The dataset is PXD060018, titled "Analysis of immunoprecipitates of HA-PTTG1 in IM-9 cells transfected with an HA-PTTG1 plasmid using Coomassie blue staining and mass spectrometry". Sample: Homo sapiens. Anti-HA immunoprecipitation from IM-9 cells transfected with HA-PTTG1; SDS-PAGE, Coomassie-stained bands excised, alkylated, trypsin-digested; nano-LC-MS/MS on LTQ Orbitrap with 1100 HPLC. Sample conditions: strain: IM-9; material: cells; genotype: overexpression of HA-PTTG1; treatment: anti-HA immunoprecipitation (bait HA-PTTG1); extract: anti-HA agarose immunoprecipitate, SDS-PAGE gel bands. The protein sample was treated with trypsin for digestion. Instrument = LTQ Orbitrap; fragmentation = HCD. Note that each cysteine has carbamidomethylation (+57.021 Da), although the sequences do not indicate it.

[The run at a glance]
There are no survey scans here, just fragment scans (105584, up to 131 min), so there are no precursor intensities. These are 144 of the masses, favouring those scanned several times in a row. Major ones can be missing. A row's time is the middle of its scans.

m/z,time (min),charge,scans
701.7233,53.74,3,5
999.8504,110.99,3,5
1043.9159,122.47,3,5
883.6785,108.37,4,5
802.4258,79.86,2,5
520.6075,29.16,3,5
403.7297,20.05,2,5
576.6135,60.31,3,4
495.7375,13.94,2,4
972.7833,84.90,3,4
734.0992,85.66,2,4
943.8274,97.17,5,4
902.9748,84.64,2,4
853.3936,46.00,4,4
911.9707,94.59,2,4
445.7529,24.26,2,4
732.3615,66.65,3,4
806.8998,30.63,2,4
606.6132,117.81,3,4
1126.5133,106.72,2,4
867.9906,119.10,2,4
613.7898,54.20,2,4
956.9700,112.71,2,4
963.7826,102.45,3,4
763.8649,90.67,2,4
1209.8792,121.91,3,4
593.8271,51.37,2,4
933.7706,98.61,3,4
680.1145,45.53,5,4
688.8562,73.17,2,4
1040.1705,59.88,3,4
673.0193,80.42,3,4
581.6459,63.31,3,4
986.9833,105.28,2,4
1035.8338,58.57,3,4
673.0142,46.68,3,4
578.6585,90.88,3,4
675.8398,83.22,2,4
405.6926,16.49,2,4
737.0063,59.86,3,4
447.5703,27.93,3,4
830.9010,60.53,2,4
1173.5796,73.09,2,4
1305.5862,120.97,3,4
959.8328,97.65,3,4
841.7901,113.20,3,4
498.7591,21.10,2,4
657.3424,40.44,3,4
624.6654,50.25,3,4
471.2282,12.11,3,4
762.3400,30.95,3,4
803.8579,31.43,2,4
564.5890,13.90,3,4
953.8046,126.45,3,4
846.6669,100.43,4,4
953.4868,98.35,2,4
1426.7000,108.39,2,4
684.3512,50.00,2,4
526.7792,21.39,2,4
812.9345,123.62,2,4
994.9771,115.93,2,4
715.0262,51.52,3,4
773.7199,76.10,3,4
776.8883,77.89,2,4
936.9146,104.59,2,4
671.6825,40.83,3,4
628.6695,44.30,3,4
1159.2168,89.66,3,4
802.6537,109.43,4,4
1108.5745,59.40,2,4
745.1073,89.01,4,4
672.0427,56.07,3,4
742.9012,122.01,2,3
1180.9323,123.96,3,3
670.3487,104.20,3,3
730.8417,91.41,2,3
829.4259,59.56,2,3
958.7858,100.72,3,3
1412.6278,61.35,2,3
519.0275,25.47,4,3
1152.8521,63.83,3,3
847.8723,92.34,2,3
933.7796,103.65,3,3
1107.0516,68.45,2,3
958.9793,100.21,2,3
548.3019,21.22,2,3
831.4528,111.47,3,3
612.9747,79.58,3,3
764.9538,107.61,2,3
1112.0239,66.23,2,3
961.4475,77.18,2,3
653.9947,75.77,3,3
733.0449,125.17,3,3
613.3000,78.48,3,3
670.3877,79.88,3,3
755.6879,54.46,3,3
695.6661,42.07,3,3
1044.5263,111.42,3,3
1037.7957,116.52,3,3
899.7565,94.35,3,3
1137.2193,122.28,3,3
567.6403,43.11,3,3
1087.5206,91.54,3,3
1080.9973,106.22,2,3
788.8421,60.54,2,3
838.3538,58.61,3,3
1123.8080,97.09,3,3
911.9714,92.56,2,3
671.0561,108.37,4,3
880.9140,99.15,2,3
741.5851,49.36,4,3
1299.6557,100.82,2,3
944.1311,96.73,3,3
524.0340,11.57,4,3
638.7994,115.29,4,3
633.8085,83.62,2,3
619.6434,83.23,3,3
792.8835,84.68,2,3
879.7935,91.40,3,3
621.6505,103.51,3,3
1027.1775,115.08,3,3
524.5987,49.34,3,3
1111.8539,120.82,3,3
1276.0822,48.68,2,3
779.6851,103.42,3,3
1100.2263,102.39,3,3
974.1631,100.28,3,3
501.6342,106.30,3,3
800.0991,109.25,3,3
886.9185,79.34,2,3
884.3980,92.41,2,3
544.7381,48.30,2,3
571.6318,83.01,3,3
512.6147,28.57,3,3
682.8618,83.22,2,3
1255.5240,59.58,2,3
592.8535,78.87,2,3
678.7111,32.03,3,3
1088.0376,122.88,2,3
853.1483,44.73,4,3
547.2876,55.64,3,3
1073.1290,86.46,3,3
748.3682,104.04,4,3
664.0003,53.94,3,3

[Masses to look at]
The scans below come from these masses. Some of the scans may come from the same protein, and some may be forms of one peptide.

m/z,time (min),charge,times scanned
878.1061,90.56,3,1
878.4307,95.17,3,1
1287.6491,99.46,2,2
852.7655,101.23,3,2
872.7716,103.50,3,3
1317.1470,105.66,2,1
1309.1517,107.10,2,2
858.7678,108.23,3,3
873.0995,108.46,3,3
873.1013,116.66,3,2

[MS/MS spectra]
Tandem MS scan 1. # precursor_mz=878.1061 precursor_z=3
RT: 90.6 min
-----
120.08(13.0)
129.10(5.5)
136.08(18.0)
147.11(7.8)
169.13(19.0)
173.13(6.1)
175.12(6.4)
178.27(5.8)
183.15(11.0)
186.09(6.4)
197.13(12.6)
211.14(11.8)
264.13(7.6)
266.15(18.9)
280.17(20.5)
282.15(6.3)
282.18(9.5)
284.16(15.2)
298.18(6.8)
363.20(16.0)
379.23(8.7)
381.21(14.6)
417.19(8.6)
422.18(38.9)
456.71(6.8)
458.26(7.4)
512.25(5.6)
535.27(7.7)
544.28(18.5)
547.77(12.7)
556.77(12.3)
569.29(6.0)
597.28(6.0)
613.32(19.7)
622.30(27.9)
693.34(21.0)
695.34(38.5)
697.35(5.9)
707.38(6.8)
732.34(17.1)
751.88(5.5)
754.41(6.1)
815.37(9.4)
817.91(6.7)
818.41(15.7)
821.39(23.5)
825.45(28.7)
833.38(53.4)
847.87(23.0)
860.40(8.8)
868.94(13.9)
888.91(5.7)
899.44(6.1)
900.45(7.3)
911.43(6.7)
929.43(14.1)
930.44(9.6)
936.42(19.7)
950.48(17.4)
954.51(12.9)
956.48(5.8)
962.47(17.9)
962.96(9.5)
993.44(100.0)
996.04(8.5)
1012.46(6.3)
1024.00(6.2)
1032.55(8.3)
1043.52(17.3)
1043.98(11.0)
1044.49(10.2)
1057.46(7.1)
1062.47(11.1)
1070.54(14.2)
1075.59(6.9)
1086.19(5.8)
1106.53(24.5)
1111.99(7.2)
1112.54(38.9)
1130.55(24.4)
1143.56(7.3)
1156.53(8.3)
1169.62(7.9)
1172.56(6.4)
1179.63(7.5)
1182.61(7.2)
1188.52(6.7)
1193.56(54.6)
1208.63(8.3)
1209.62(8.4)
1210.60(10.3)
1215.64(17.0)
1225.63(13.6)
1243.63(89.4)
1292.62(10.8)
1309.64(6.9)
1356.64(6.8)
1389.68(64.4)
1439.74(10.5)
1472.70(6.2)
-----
ID: (+42.01)-DVVM(+15.99)TQTPLSLPVSLGDQASISCR (0.99)
Matched peaks:
175.12  y1+
422.18  y3+
535.27  y4+
622.30  y5+
693.34  y6+
821.39  y7+
936.42  y8+
993.44  y9+
1106.53  y10+
1193.56  y11+
597.28  y11++
1292.62  y12+
1389.68  y13+
695.34  y13++
751.88  y14++
833.38  b7+
1043.52  b9+
1130.55  b10+
1243.63  b11+
1439.74  b13+
815.37  b7-H2O+
1112.54  b10-H2O+
1179.63  b11-CH4SO+
1215.64  a11+
169.13  int(PV-CO)
183.15  int(PL-CO)
197.13  int(PV)
211.14  int(PL)
266.15  int(PVS-H2O)
280.17  int(PLS-H2O)
284.16  int(PVS)
298.18  int(PLS)
569.29  int(PVSLGD)

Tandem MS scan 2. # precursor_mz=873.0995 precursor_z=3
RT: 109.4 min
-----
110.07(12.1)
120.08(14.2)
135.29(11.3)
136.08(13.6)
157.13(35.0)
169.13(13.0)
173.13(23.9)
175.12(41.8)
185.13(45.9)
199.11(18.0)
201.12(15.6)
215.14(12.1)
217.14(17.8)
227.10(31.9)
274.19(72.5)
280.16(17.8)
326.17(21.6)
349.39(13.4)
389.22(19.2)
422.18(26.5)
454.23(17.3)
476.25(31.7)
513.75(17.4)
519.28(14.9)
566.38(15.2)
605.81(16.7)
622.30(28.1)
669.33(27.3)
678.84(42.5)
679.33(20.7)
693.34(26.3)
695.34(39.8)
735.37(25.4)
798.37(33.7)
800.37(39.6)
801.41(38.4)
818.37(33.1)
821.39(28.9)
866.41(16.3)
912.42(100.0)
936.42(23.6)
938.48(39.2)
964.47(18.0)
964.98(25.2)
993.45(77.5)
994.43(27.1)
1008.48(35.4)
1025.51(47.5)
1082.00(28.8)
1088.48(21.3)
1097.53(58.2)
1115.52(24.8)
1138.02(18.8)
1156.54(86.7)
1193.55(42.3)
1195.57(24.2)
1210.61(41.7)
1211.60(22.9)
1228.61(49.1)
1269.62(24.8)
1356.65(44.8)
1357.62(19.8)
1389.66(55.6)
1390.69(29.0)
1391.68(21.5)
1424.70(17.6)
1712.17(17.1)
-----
ID: unknown

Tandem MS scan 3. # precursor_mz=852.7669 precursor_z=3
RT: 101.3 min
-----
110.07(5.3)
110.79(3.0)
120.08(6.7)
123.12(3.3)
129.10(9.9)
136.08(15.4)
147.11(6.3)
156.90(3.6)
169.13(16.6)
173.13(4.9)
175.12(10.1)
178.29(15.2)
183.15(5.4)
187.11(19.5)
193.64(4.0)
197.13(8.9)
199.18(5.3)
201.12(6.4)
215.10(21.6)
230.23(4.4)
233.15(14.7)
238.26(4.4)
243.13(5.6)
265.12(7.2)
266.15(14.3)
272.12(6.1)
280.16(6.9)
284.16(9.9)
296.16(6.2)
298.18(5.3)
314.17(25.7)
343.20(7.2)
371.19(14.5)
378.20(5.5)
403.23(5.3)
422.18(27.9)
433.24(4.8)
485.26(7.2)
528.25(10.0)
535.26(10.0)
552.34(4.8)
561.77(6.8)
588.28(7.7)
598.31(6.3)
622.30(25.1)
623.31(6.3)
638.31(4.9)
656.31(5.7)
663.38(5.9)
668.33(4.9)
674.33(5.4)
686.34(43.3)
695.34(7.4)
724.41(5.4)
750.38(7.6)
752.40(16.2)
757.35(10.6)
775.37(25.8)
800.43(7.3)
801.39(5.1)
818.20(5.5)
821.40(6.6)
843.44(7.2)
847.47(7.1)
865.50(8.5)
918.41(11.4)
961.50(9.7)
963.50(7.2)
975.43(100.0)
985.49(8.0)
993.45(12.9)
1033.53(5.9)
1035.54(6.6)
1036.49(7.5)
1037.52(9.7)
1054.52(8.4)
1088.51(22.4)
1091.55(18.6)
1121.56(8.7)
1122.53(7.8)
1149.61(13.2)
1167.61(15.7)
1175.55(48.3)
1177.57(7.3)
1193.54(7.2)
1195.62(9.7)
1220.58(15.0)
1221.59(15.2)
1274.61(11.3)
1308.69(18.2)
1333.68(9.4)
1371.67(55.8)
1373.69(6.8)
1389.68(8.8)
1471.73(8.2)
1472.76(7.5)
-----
ID: no peptide assigned

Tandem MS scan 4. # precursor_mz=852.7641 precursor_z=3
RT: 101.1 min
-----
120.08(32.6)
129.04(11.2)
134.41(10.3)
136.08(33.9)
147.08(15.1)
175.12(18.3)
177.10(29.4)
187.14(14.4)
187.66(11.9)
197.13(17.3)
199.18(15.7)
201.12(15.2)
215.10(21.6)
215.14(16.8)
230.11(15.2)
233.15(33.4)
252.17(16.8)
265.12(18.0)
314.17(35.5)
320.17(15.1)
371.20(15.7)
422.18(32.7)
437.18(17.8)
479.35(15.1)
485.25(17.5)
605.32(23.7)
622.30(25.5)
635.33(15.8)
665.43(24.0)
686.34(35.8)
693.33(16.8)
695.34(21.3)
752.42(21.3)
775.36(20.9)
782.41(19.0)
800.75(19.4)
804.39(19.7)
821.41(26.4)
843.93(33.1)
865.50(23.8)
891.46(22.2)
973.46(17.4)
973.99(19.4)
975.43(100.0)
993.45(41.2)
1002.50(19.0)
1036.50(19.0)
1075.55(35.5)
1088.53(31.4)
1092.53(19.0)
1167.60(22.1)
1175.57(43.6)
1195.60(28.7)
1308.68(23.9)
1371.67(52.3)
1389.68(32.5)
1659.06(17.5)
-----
ID: unknown

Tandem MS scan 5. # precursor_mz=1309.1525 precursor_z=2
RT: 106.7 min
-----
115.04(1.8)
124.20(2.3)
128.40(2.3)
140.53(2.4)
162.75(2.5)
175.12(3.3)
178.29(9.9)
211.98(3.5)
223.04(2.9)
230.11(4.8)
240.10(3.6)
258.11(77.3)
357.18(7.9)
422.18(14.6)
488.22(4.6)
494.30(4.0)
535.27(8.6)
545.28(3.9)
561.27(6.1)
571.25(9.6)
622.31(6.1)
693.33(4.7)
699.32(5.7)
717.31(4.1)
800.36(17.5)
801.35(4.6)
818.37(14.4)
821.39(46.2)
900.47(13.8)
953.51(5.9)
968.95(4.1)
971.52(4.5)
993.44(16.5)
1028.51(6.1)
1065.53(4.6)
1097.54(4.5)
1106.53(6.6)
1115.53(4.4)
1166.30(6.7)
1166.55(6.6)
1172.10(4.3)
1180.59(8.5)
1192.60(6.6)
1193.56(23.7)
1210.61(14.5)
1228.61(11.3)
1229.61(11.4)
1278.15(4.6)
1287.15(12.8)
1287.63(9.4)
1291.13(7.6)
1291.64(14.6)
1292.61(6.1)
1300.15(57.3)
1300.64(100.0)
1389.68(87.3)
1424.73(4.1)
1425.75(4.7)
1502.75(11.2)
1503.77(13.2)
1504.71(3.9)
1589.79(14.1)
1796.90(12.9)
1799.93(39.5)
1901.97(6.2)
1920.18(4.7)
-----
Compared with scan 1, this peptide measures about 15.01 Da lighter. Shared peaks include scan 1's y5+, y6+, y7+, y9+, y10+, y11+, y12+ and y13+. Shifted by that mass: scan 1's b7+ to 818.37, b9+ to 1028.51, b10+ to 1115.53, b11+ to 1228.61, b13+ to 1424.73.
ID: (+43.01)-DVVMTQTPLSLPVSLGDQASISCR (0.50)
Matched peaks:
175.12  y1+
422.18  y3+
535.27  y4+
622.31  y5+
693.33  y6+
821.39  y7+
993.44  y9+
1106.53  y10+
1193.56  y11+
1292.61  y12+
1389.68  y13+
1502.75  y14+
1589.79  y15+
1799.93  y17+
900.47  y17++
1065.53  y20++
1180.59  y22++
258.11  b2+
357.18  b3+
488.22  b4+
717.31  b6+
818.37  b7+
1028.51  b9+
1115.53  b10+
1228.61  b11+
1424.73  b13+
1796.90  b17+
1172.10  y22-NH3++
240.10  b2-H2O+
571.25  b5-H2O+
699.32  b6-H2O+
800.36  b7-H2O+
801.35  b7-NH3+
1097.54  b10-H2O+
1210.61  b11-H2O+
230.11  a2+
1300.15  parent-H2O++
1300.64  parent-NH3++
1503.77  y14+ isotope

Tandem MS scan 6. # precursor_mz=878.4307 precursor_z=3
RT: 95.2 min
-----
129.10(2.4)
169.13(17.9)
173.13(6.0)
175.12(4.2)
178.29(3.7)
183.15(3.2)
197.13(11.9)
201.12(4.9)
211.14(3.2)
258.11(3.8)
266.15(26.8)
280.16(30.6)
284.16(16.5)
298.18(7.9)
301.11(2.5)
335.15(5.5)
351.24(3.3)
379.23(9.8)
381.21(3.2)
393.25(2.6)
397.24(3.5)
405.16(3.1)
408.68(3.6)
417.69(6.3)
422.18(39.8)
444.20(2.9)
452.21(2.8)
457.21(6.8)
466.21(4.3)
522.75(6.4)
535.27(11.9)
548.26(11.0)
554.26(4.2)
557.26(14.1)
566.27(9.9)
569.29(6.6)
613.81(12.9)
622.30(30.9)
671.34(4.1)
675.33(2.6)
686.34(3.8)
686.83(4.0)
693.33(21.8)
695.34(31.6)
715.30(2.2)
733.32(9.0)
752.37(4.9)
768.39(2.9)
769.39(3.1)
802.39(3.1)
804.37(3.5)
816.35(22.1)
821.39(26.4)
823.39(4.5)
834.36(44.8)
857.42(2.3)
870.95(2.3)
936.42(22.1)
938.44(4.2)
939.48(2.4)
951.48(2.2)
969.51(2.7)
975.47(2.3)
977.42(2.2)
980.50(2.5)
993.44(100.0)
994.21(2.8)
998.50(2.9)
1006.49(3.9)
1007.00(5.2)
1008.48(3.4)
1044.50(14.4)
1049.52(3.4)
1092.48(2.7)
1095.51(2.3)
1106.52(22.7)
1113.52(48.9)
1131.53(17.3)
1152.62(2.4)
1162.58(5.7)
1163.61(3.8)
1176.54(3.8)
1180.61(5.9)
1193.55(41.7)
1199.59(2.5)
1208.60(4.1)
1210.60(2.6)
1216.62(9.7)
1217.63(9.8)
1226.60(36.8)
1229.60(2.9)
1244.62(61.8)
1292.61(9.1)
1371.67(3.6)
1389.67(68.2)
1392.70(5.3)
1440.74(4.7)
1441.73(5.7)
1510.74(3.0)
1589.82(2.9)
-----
ID: unidentified

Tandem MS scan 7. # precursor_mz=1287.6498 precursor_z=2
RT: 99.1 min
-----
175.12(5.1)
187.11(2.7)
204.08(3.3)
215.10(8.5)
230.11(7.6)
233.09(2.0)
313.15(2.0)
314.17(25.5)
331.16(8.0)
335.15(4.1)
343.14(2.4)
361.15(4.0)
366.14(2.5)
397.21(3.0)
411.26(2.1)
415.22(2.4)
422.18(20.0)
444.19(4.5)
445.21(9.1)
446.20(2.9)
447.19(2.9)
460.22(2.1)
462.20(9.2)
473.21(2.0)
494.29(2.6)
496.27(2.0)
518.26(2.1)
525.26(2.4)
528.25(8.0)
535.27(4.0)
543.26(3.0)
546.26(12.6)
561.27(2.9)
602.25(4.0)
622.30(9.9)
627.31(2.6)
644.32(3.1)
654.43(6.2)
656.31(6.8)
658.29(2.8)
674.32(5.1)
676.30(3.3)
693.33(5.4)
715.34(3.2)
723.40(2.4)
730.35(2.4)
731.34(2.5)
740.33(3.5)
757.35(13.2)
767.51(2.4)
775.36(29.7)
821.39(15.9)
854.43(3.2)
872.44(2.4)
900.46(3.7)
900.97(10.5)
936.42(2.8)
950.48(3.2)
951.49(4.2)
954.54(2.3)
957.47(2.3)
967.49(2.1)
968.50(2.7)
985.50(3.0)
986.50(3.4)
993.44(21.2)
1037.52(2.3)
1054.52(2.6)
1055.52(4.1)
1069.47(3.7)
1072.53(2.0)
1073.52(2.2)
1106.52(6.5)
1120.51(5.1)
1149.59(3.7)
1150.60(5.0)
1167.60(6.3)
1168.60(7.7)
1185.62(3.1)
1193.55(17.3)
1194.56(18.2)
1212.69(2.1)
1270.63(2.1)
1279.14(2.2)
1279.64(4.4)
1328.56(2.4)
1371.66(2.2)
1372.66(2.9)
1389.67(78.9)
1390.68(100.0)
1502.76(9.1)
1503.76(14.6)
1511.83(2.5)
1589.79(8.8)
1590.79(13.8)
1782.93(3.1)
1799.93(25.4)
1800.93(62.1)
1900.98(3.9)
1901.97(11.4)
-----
Against scan 1, this peptide measures about 58.01 Da lighter. The peaks in common include that scan's y5+, y6+, y7+, y8+, y9+, y10+, y11+ and y13+. Shifted by that mass: scan 1's b7+ to 775.36, b9+ to 985.50, b10+ to 1072.53, b11+ to 1185.62.
ID: DVVMTQTPLSLPVSLGDQASISCR (0.99)
Matched peaks:
175.12  y1+
335.15  y2+
422.18  y3+
535.27  y4+
622.30  y5+
693.33  y6+
821.39  y7+
936.42  y8+
993.44  y9+
1106.52  y10+
1193.55  y11+
1389.67  y13+
1502.76  y14+
1589.79  y15+
1799.93  y17+
900.46  y17++
1900.98  y18+
215.10  b2+
314.17  b3+
445.21  b4+
546.26  b5+
674.32  b6+
775.36  b7+
985.50  b9+
1072.53  b10+
1185.62  b11+
676.30  y6-NH3+
1371.66  y13-H2O+
1372.66  y13-NH3+
528.25  b5-H2O+
656.31  b6-H2O+
757.35  b7-H2O+
967.49  b9-H2O+
1054.52  b10-H2O+
1167.60  b11-H2O+
1168.60  b11-NH3+
187.11  a2+
518.26  a5+
1279.14  parent-NH3++
230.11  int(TQ)
233.09  int(MT)
313.15  int(TQT-H2O)
331.16  int(TQT)
343.14  int(MTQ-H2O)
361.15  int(MTQ)
411.26  int(PLSL)
460.22  int(VMTQ)
462.20  int(MTQT)
986.50  b9+ isotope
1194.56  y11+ isotope
1279.64  parent-NH3++ isotope
1390.68  y13+ isotope
1503.76  y14+ isotope
1590.79  y15+ isotope

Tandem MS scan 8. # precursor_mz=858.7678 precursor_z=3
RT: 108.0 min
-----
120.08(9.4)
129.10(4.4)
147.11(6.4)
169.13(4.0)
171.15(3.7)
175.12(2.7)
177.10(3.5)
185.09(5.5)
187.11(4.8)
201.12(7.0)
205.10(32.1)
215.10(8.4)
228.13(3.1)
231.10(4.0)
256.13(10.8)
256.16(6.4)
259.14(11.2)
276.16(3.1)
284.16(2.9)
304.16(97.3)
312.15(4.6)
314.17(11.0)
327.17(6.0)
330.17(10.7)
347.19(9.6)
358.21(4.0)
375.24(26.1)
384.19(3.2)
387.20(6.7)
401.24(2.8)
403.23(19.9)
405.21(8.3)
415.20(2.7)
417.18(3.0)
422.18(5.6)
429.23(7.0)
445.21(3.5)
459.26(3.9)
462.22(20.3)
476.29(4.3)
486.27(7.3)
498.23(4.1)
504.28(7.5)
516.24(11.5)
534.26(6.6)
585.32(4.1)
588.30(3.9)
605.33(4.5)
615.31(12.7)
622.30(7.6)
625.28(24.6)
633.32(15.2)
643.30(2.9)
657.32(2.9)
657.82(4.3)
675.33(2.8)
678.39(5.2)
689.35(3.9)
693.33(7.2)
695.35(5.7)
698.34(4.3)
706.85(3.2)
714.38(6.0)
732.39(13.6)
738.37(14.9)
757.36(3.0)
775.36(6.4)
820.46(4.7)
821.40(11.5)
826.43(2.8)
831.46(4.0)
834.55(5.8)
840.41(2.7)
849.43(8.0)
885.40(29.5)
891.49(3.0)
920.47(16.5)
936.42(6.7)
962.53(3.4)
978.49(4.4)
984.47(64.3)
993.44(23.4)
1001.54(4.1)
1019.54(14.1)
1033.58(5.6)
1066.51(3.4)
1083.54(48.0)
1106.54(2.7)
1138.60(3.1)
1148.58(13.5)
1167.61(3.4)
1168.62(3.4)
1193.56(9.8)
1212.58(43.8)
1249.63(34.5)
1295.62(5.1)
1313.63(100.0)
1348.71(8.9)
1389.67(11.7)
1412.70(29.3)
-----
Same neutral mass as scan 7, in a different charge state, but 9 min later. The peaks in common include scan 7's y5+, y6+, y7+, y8+, y9+, y10+, y11+ and y13+.
ID: DVVMTQTPLSLPVSLGDQASISCR (0.90)
Matched peaks:
175.12  y1+
422.18  y3+
622.30  y5+
693.33  y6+
821.40  y7+
936.42  y8+
993.44  y9+
1106.54  y10+
1193.56  y11+
1389.67  y13+
695.35  y13++
215.10  b2+
314.17  b3+
445.21  b4+
775.36  b7+
675.33  y6-H2O+
757.36  b7-H2O+
1167.61  b11-H2O+
187.11  a2+
Further peaks fit a co-eluting peptide: FGVVTEVVM(+15.99)IYDAEK/2 at m/z 858.43, with y1+ 147.11, b2+ 205.10, y2+ 276.16, b3+ 304.16, y3+ 347.19, b4+ 403.23, y4+ 462.22, b5+ 504.28, y5+ 625.28, b6+ 633.32, b7+ 732.39, y6+ 738.37, b8+ 831.46, y7+ 885.40, y8+ 984.47, y9+ 1083.54, y10+ 1212.58, y11+ 1313.63, y12+ 1412.70

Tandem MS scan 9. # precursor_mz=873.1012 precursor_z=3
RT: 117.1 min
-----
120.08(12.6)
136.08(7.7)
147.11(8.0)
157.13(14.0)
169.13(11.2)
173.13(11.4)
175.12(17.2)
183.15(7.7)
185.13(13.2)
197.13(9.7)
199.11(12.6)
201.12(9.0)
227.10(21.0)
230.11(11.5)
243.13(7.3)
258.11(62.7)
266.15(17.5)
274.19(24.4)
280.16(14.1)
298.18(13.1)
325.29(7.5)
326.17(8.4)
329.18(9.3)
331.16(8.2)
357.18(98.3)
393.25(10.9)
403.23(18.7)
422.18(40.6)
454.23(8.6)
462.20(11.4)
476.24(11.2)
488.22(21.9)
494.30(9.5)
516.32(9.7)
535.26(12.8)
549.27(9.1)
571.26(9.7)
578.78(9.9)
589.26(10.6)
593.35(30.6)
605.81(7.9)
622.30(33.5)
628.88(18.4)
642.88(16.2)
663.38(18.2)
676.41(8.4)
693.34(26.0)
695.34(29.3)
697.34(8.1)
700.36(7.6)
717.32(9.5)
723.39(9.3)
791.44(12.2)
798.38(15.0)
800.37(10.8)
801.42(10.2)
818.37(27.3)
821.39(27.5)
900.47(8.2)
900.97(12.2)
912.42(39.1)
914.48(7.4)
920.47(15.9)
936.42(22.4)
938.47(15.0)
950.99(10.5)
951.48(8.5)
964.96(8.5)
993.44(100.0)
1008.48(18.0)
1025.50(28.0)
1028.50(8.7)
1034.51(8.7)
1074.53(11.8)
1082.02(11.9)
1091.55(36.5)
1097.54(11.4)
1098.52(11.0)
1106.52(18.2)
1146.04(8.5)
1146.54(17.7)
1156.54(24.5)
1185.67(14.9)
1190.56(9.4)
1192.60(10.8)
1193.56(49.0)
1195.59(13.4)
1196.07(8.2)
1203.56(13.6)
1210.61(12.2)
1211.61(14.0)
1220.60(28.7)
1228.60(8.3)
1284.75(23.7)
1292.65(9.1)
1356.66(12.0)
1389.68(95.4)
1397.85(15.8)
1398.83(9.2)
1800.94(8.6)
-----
Against scan 7, this peptide measures about 43.00 Da heavier. Recurring here: that scan's y6+, y7+, y8+, y9+, y10+, y11+, y13+ and y17++. Moved by the same mass: scan 7's b5+ to 589.26, b6+ to 717.32, b7+ to 818.37, b9+ to 1028.50, b11+ to 1228.60.
ID: (+43.01)-DVVMTQTPLSLPVSLGDQASISCR (0.70)
Matched peaks:
175.12  y1+
422.18  y3+
535.26  y4+
622.30  y5+
693.34  y6+
821.39  y7+
936.42  y8+
993.44  y9+
1106.52  y10+
1193.56  y11+
1292.65  y12+
1389.68  y13+
695.34  y13++
900.47  y17++
950.99  y18++
258.11  b2+
357.18  b3+
488.22  b4+
589.26  b5+
717.32  b6+
818.37  b7+
1028.50  b9+
1228.60  b11+
571.26  b5-H2O+
800.37  b7-H2O+
1097.54  b10-H2O+
1098.52  b10-NH3+
1210.61  b11-H2O+
1211.61  b11-NH3+
230.11  a2+
329.18  a3+
169.13  int(PV-CO)
173.13  int(LS-CO)
197.13  int(PV)
199.11  int(TP)
201.12  int(LS)
280.16  int(PLS-H2O)
298.18  int(PLS)
331.16  int(TQT)
462.20  int(MTQT)
900.97  y17++ isotope

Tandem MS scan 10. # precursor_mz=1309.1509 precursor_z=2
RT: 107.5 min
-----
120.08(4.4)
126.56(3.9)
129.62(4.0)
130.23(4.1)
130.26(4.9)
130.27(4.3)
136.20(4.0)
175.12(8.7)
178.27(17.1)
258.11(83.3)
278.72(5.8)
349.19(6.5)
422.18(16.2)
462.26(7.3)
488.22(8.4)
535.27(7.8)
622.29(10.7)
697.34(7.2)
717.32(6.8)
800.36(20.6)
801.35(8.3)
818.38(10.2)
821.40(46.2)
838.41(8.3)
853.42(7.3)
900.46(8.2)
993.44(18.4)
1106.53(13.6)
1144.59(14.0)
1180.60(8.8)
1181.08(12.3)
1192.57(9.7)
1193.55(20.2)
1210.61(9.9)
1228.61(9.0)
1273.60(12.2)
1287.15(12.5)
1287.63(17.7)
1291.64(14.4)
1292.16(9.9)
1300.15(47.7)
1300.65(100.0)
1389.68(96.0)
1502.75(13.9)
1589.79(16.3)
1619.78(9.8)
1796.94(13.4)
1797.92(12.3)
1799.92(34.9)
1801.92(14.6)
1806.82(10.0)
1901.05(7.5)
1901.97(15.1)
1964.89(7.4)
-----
ID: (+43.01)-DVVMTQTPLSLPVSLGDQASISCR (0.40)
Matched peaks:
175.12  y1+
422.18  y3+
535.27  y4+
622.29  y5+
821.40  y7+
993.44  y9+
1106.53  y10+
1193.55  y11+
1389.68  y13+
1502.75  y14+
1589.79  y15+
1799.92  y17+
900.46  y17++
1180.60  y22++
258.11  b2+
488.22  b4+
717.32  b6+
818.38  b7+
1228.61  b11+
1796.94  b17+
800.36  b7-H2O+
801.35  b7-NH3+
1210.61  b11-H2O+
1300.15  parent-H2O++
1300.65  parent-NH3++

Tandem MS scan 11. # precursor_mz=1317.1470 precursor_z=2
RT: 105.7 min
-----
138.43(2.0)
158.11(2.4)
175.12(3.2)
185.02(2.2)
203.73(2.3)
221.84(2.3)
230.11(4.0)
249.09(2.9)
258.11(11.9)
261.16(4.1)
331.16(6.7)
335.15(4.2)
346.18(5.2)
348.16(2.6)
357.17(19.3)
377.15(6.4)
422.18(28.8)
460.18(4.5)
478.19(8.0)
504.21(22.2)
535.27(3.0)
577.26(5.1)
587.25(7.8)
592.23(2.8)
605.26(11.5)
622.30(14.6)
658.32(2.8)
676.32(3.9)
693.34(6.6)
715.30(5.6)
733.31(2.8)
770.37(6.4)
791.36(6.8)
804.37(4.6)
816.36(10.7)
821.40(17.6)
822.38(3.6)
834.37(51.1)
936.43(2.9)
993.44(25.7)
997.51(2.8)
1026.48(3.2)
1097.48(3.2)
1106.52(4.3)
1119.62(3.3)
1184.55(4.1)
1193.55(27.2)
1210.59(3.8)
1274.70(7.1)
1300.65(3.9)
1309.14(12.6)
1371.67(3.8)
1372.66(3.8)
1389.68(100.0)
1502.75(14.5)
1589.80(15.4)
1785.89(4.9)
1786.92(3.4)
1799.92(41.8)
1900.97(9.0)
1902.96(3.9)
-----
Compared with scan 1, the neutral mass is about 0.98 Da heavier. The peaks in common include that scan's y5+, y6+, y7+, y8+, y9+, y10+, y11+ and y13+. Shifted by that mass: that scan's b7+ to 834.37.
ID: (+43.01)-DVVM(+15.99)TQTPLSLPVSLGDQASISCR (0.90)
Matched peaks:
175.12  y1+
335.15  y2+
422.18  y3+
535.27  y4+
622.30  y5+
693.34  y6+
821.40  y7+
936.43  y8+
993.44  y9+
1106.52  y10+
1193.55  y11+
1389.68  y13+
1502.75  y14+
1589.80  y15+
1799.92  y17+
1900.97  y18+
258.11  b2+
357.17  b3+
504.21  b4+
605.26  b5+
733.31  b6+
834.37  b7+
804.37  y7-NH3+
1371.67  y13-H2O+
1372.66  y13-NH3+
587.25  b5-H2O+
715.30  b6-H2O+
816.36  b7-H2O+
1026.48  b9-H2O+
230.11  a2+
577.26  a5+
249.09  int(M(+15.99)T)
331.16  int(TQT)
346.18  int(VVM(+15.99))
348.16  int(VM(+15.99)T)
377.15  int(M(+15.99)TQ)
478.19  int(M(+15.99)TQT)

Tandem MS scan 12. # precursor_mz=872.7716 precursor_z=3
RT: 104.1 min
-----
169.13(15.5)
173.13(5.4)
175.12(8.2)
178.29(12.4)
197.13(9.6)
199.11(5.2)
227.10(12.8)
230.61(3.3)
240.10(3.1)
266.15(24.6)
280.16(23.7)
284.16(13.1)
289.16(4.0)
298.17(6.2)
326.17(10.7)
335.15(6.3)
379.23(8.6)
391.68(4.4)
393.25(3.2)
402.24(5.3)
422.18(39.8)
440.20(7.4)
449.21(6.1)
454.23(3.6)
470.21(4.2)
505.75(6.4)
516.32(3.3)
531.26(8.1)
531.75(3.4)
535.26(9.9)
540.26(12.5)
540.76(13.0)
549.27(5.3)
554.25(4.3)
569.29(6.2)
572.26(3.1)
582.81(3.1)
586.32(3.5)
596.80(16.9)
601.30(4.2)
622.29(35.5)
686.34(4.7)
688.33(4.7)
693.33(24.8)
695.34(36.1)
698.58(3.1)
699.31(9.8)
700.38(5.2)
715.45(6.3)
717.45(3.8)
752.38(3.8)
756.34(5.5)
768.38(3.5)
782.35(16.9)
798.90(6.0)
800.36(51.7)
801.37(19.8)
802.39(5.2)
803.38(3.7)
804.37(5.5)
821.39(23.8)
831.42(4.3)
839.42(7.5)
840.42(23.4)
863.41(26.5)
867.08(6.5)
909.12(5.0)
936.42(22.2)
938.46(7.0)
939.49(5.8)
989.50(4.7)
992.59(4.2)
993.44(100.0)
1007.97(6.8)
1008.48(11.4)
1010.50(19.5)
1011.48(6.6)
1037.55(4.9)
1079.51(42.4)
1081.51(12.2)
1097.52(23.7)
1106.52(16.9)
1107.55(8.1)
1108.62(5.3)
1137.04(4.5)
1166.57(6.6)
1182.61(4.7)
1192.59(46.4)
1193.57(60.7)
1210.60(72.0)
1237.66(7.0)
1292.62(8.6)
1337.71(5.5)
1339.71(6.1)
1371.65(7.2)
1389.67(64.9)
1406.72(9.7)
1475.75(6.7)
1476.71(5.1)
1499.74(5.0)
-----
Relative to scan 1, the neutral mass is about 16.00 Da lighter. The peaks in common include that scan's y6+, y7+, y8+, y9+, y10+, y12+, y13+ and y13++.
ID: (+42.01)-DVVMTQTPLSLPVSLGDQASISCR (0.99)
Matched peaks:
175.12  y1+
335.15  y2+
422.18  y3+
535.26  y4+
622.29  y5+
693.33  y6+
821.39  y7+
936.42  y8+
993.44  y9+
1106.52  y10+
1292.62  y12+
1389.67  y13+
695.34  y13++
803.38  y7-H2O+
804.37  y7-NH3+
1371.65  y13-H2O+
686.34  y13-H2O++
1097.52  b10-NH3+
1210.60  b11-NH3+
1406.72  b13-NH3+
169.13  int(PV-CO)
197.13  int(PV)
199.11  int(TP)
266.15  int(PVS-H2O)
280.16  int(PLS-H2O)
284.16  int(PVS)
298.17  int(PLS)
569.29  int(PVSLGD)

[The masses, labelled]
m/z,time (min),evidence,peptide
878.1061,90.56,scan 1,(+42.01)-DVVM(+15.99)TQTPLSLPVSLGDQASISCR
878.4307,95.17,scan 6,unlabelled
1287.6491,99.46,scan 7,DVVMTQTPLSLPVSLGDQASISCR
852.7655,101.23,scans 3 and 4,unlabelled
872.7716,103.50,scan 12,(+42.01)-DVVMTQTPLSLPVSLGDQASISCR
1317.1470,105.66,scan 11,(+43.01)-DVVM(+15.99)TQTPLSLPVSLGDQASISCR
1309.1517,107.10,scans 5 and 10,(+43.01)-DVVMTQTPLSLPVSLGDQASISCR (uncertain)
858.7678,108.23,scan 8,DVVMTQTPLSLPVSLGDQASISCR
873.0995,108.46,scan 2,unlabelled
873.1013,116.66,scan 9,(+43.01)-DVVMTQTPLSLPVSLGDQASISCR (uncertain)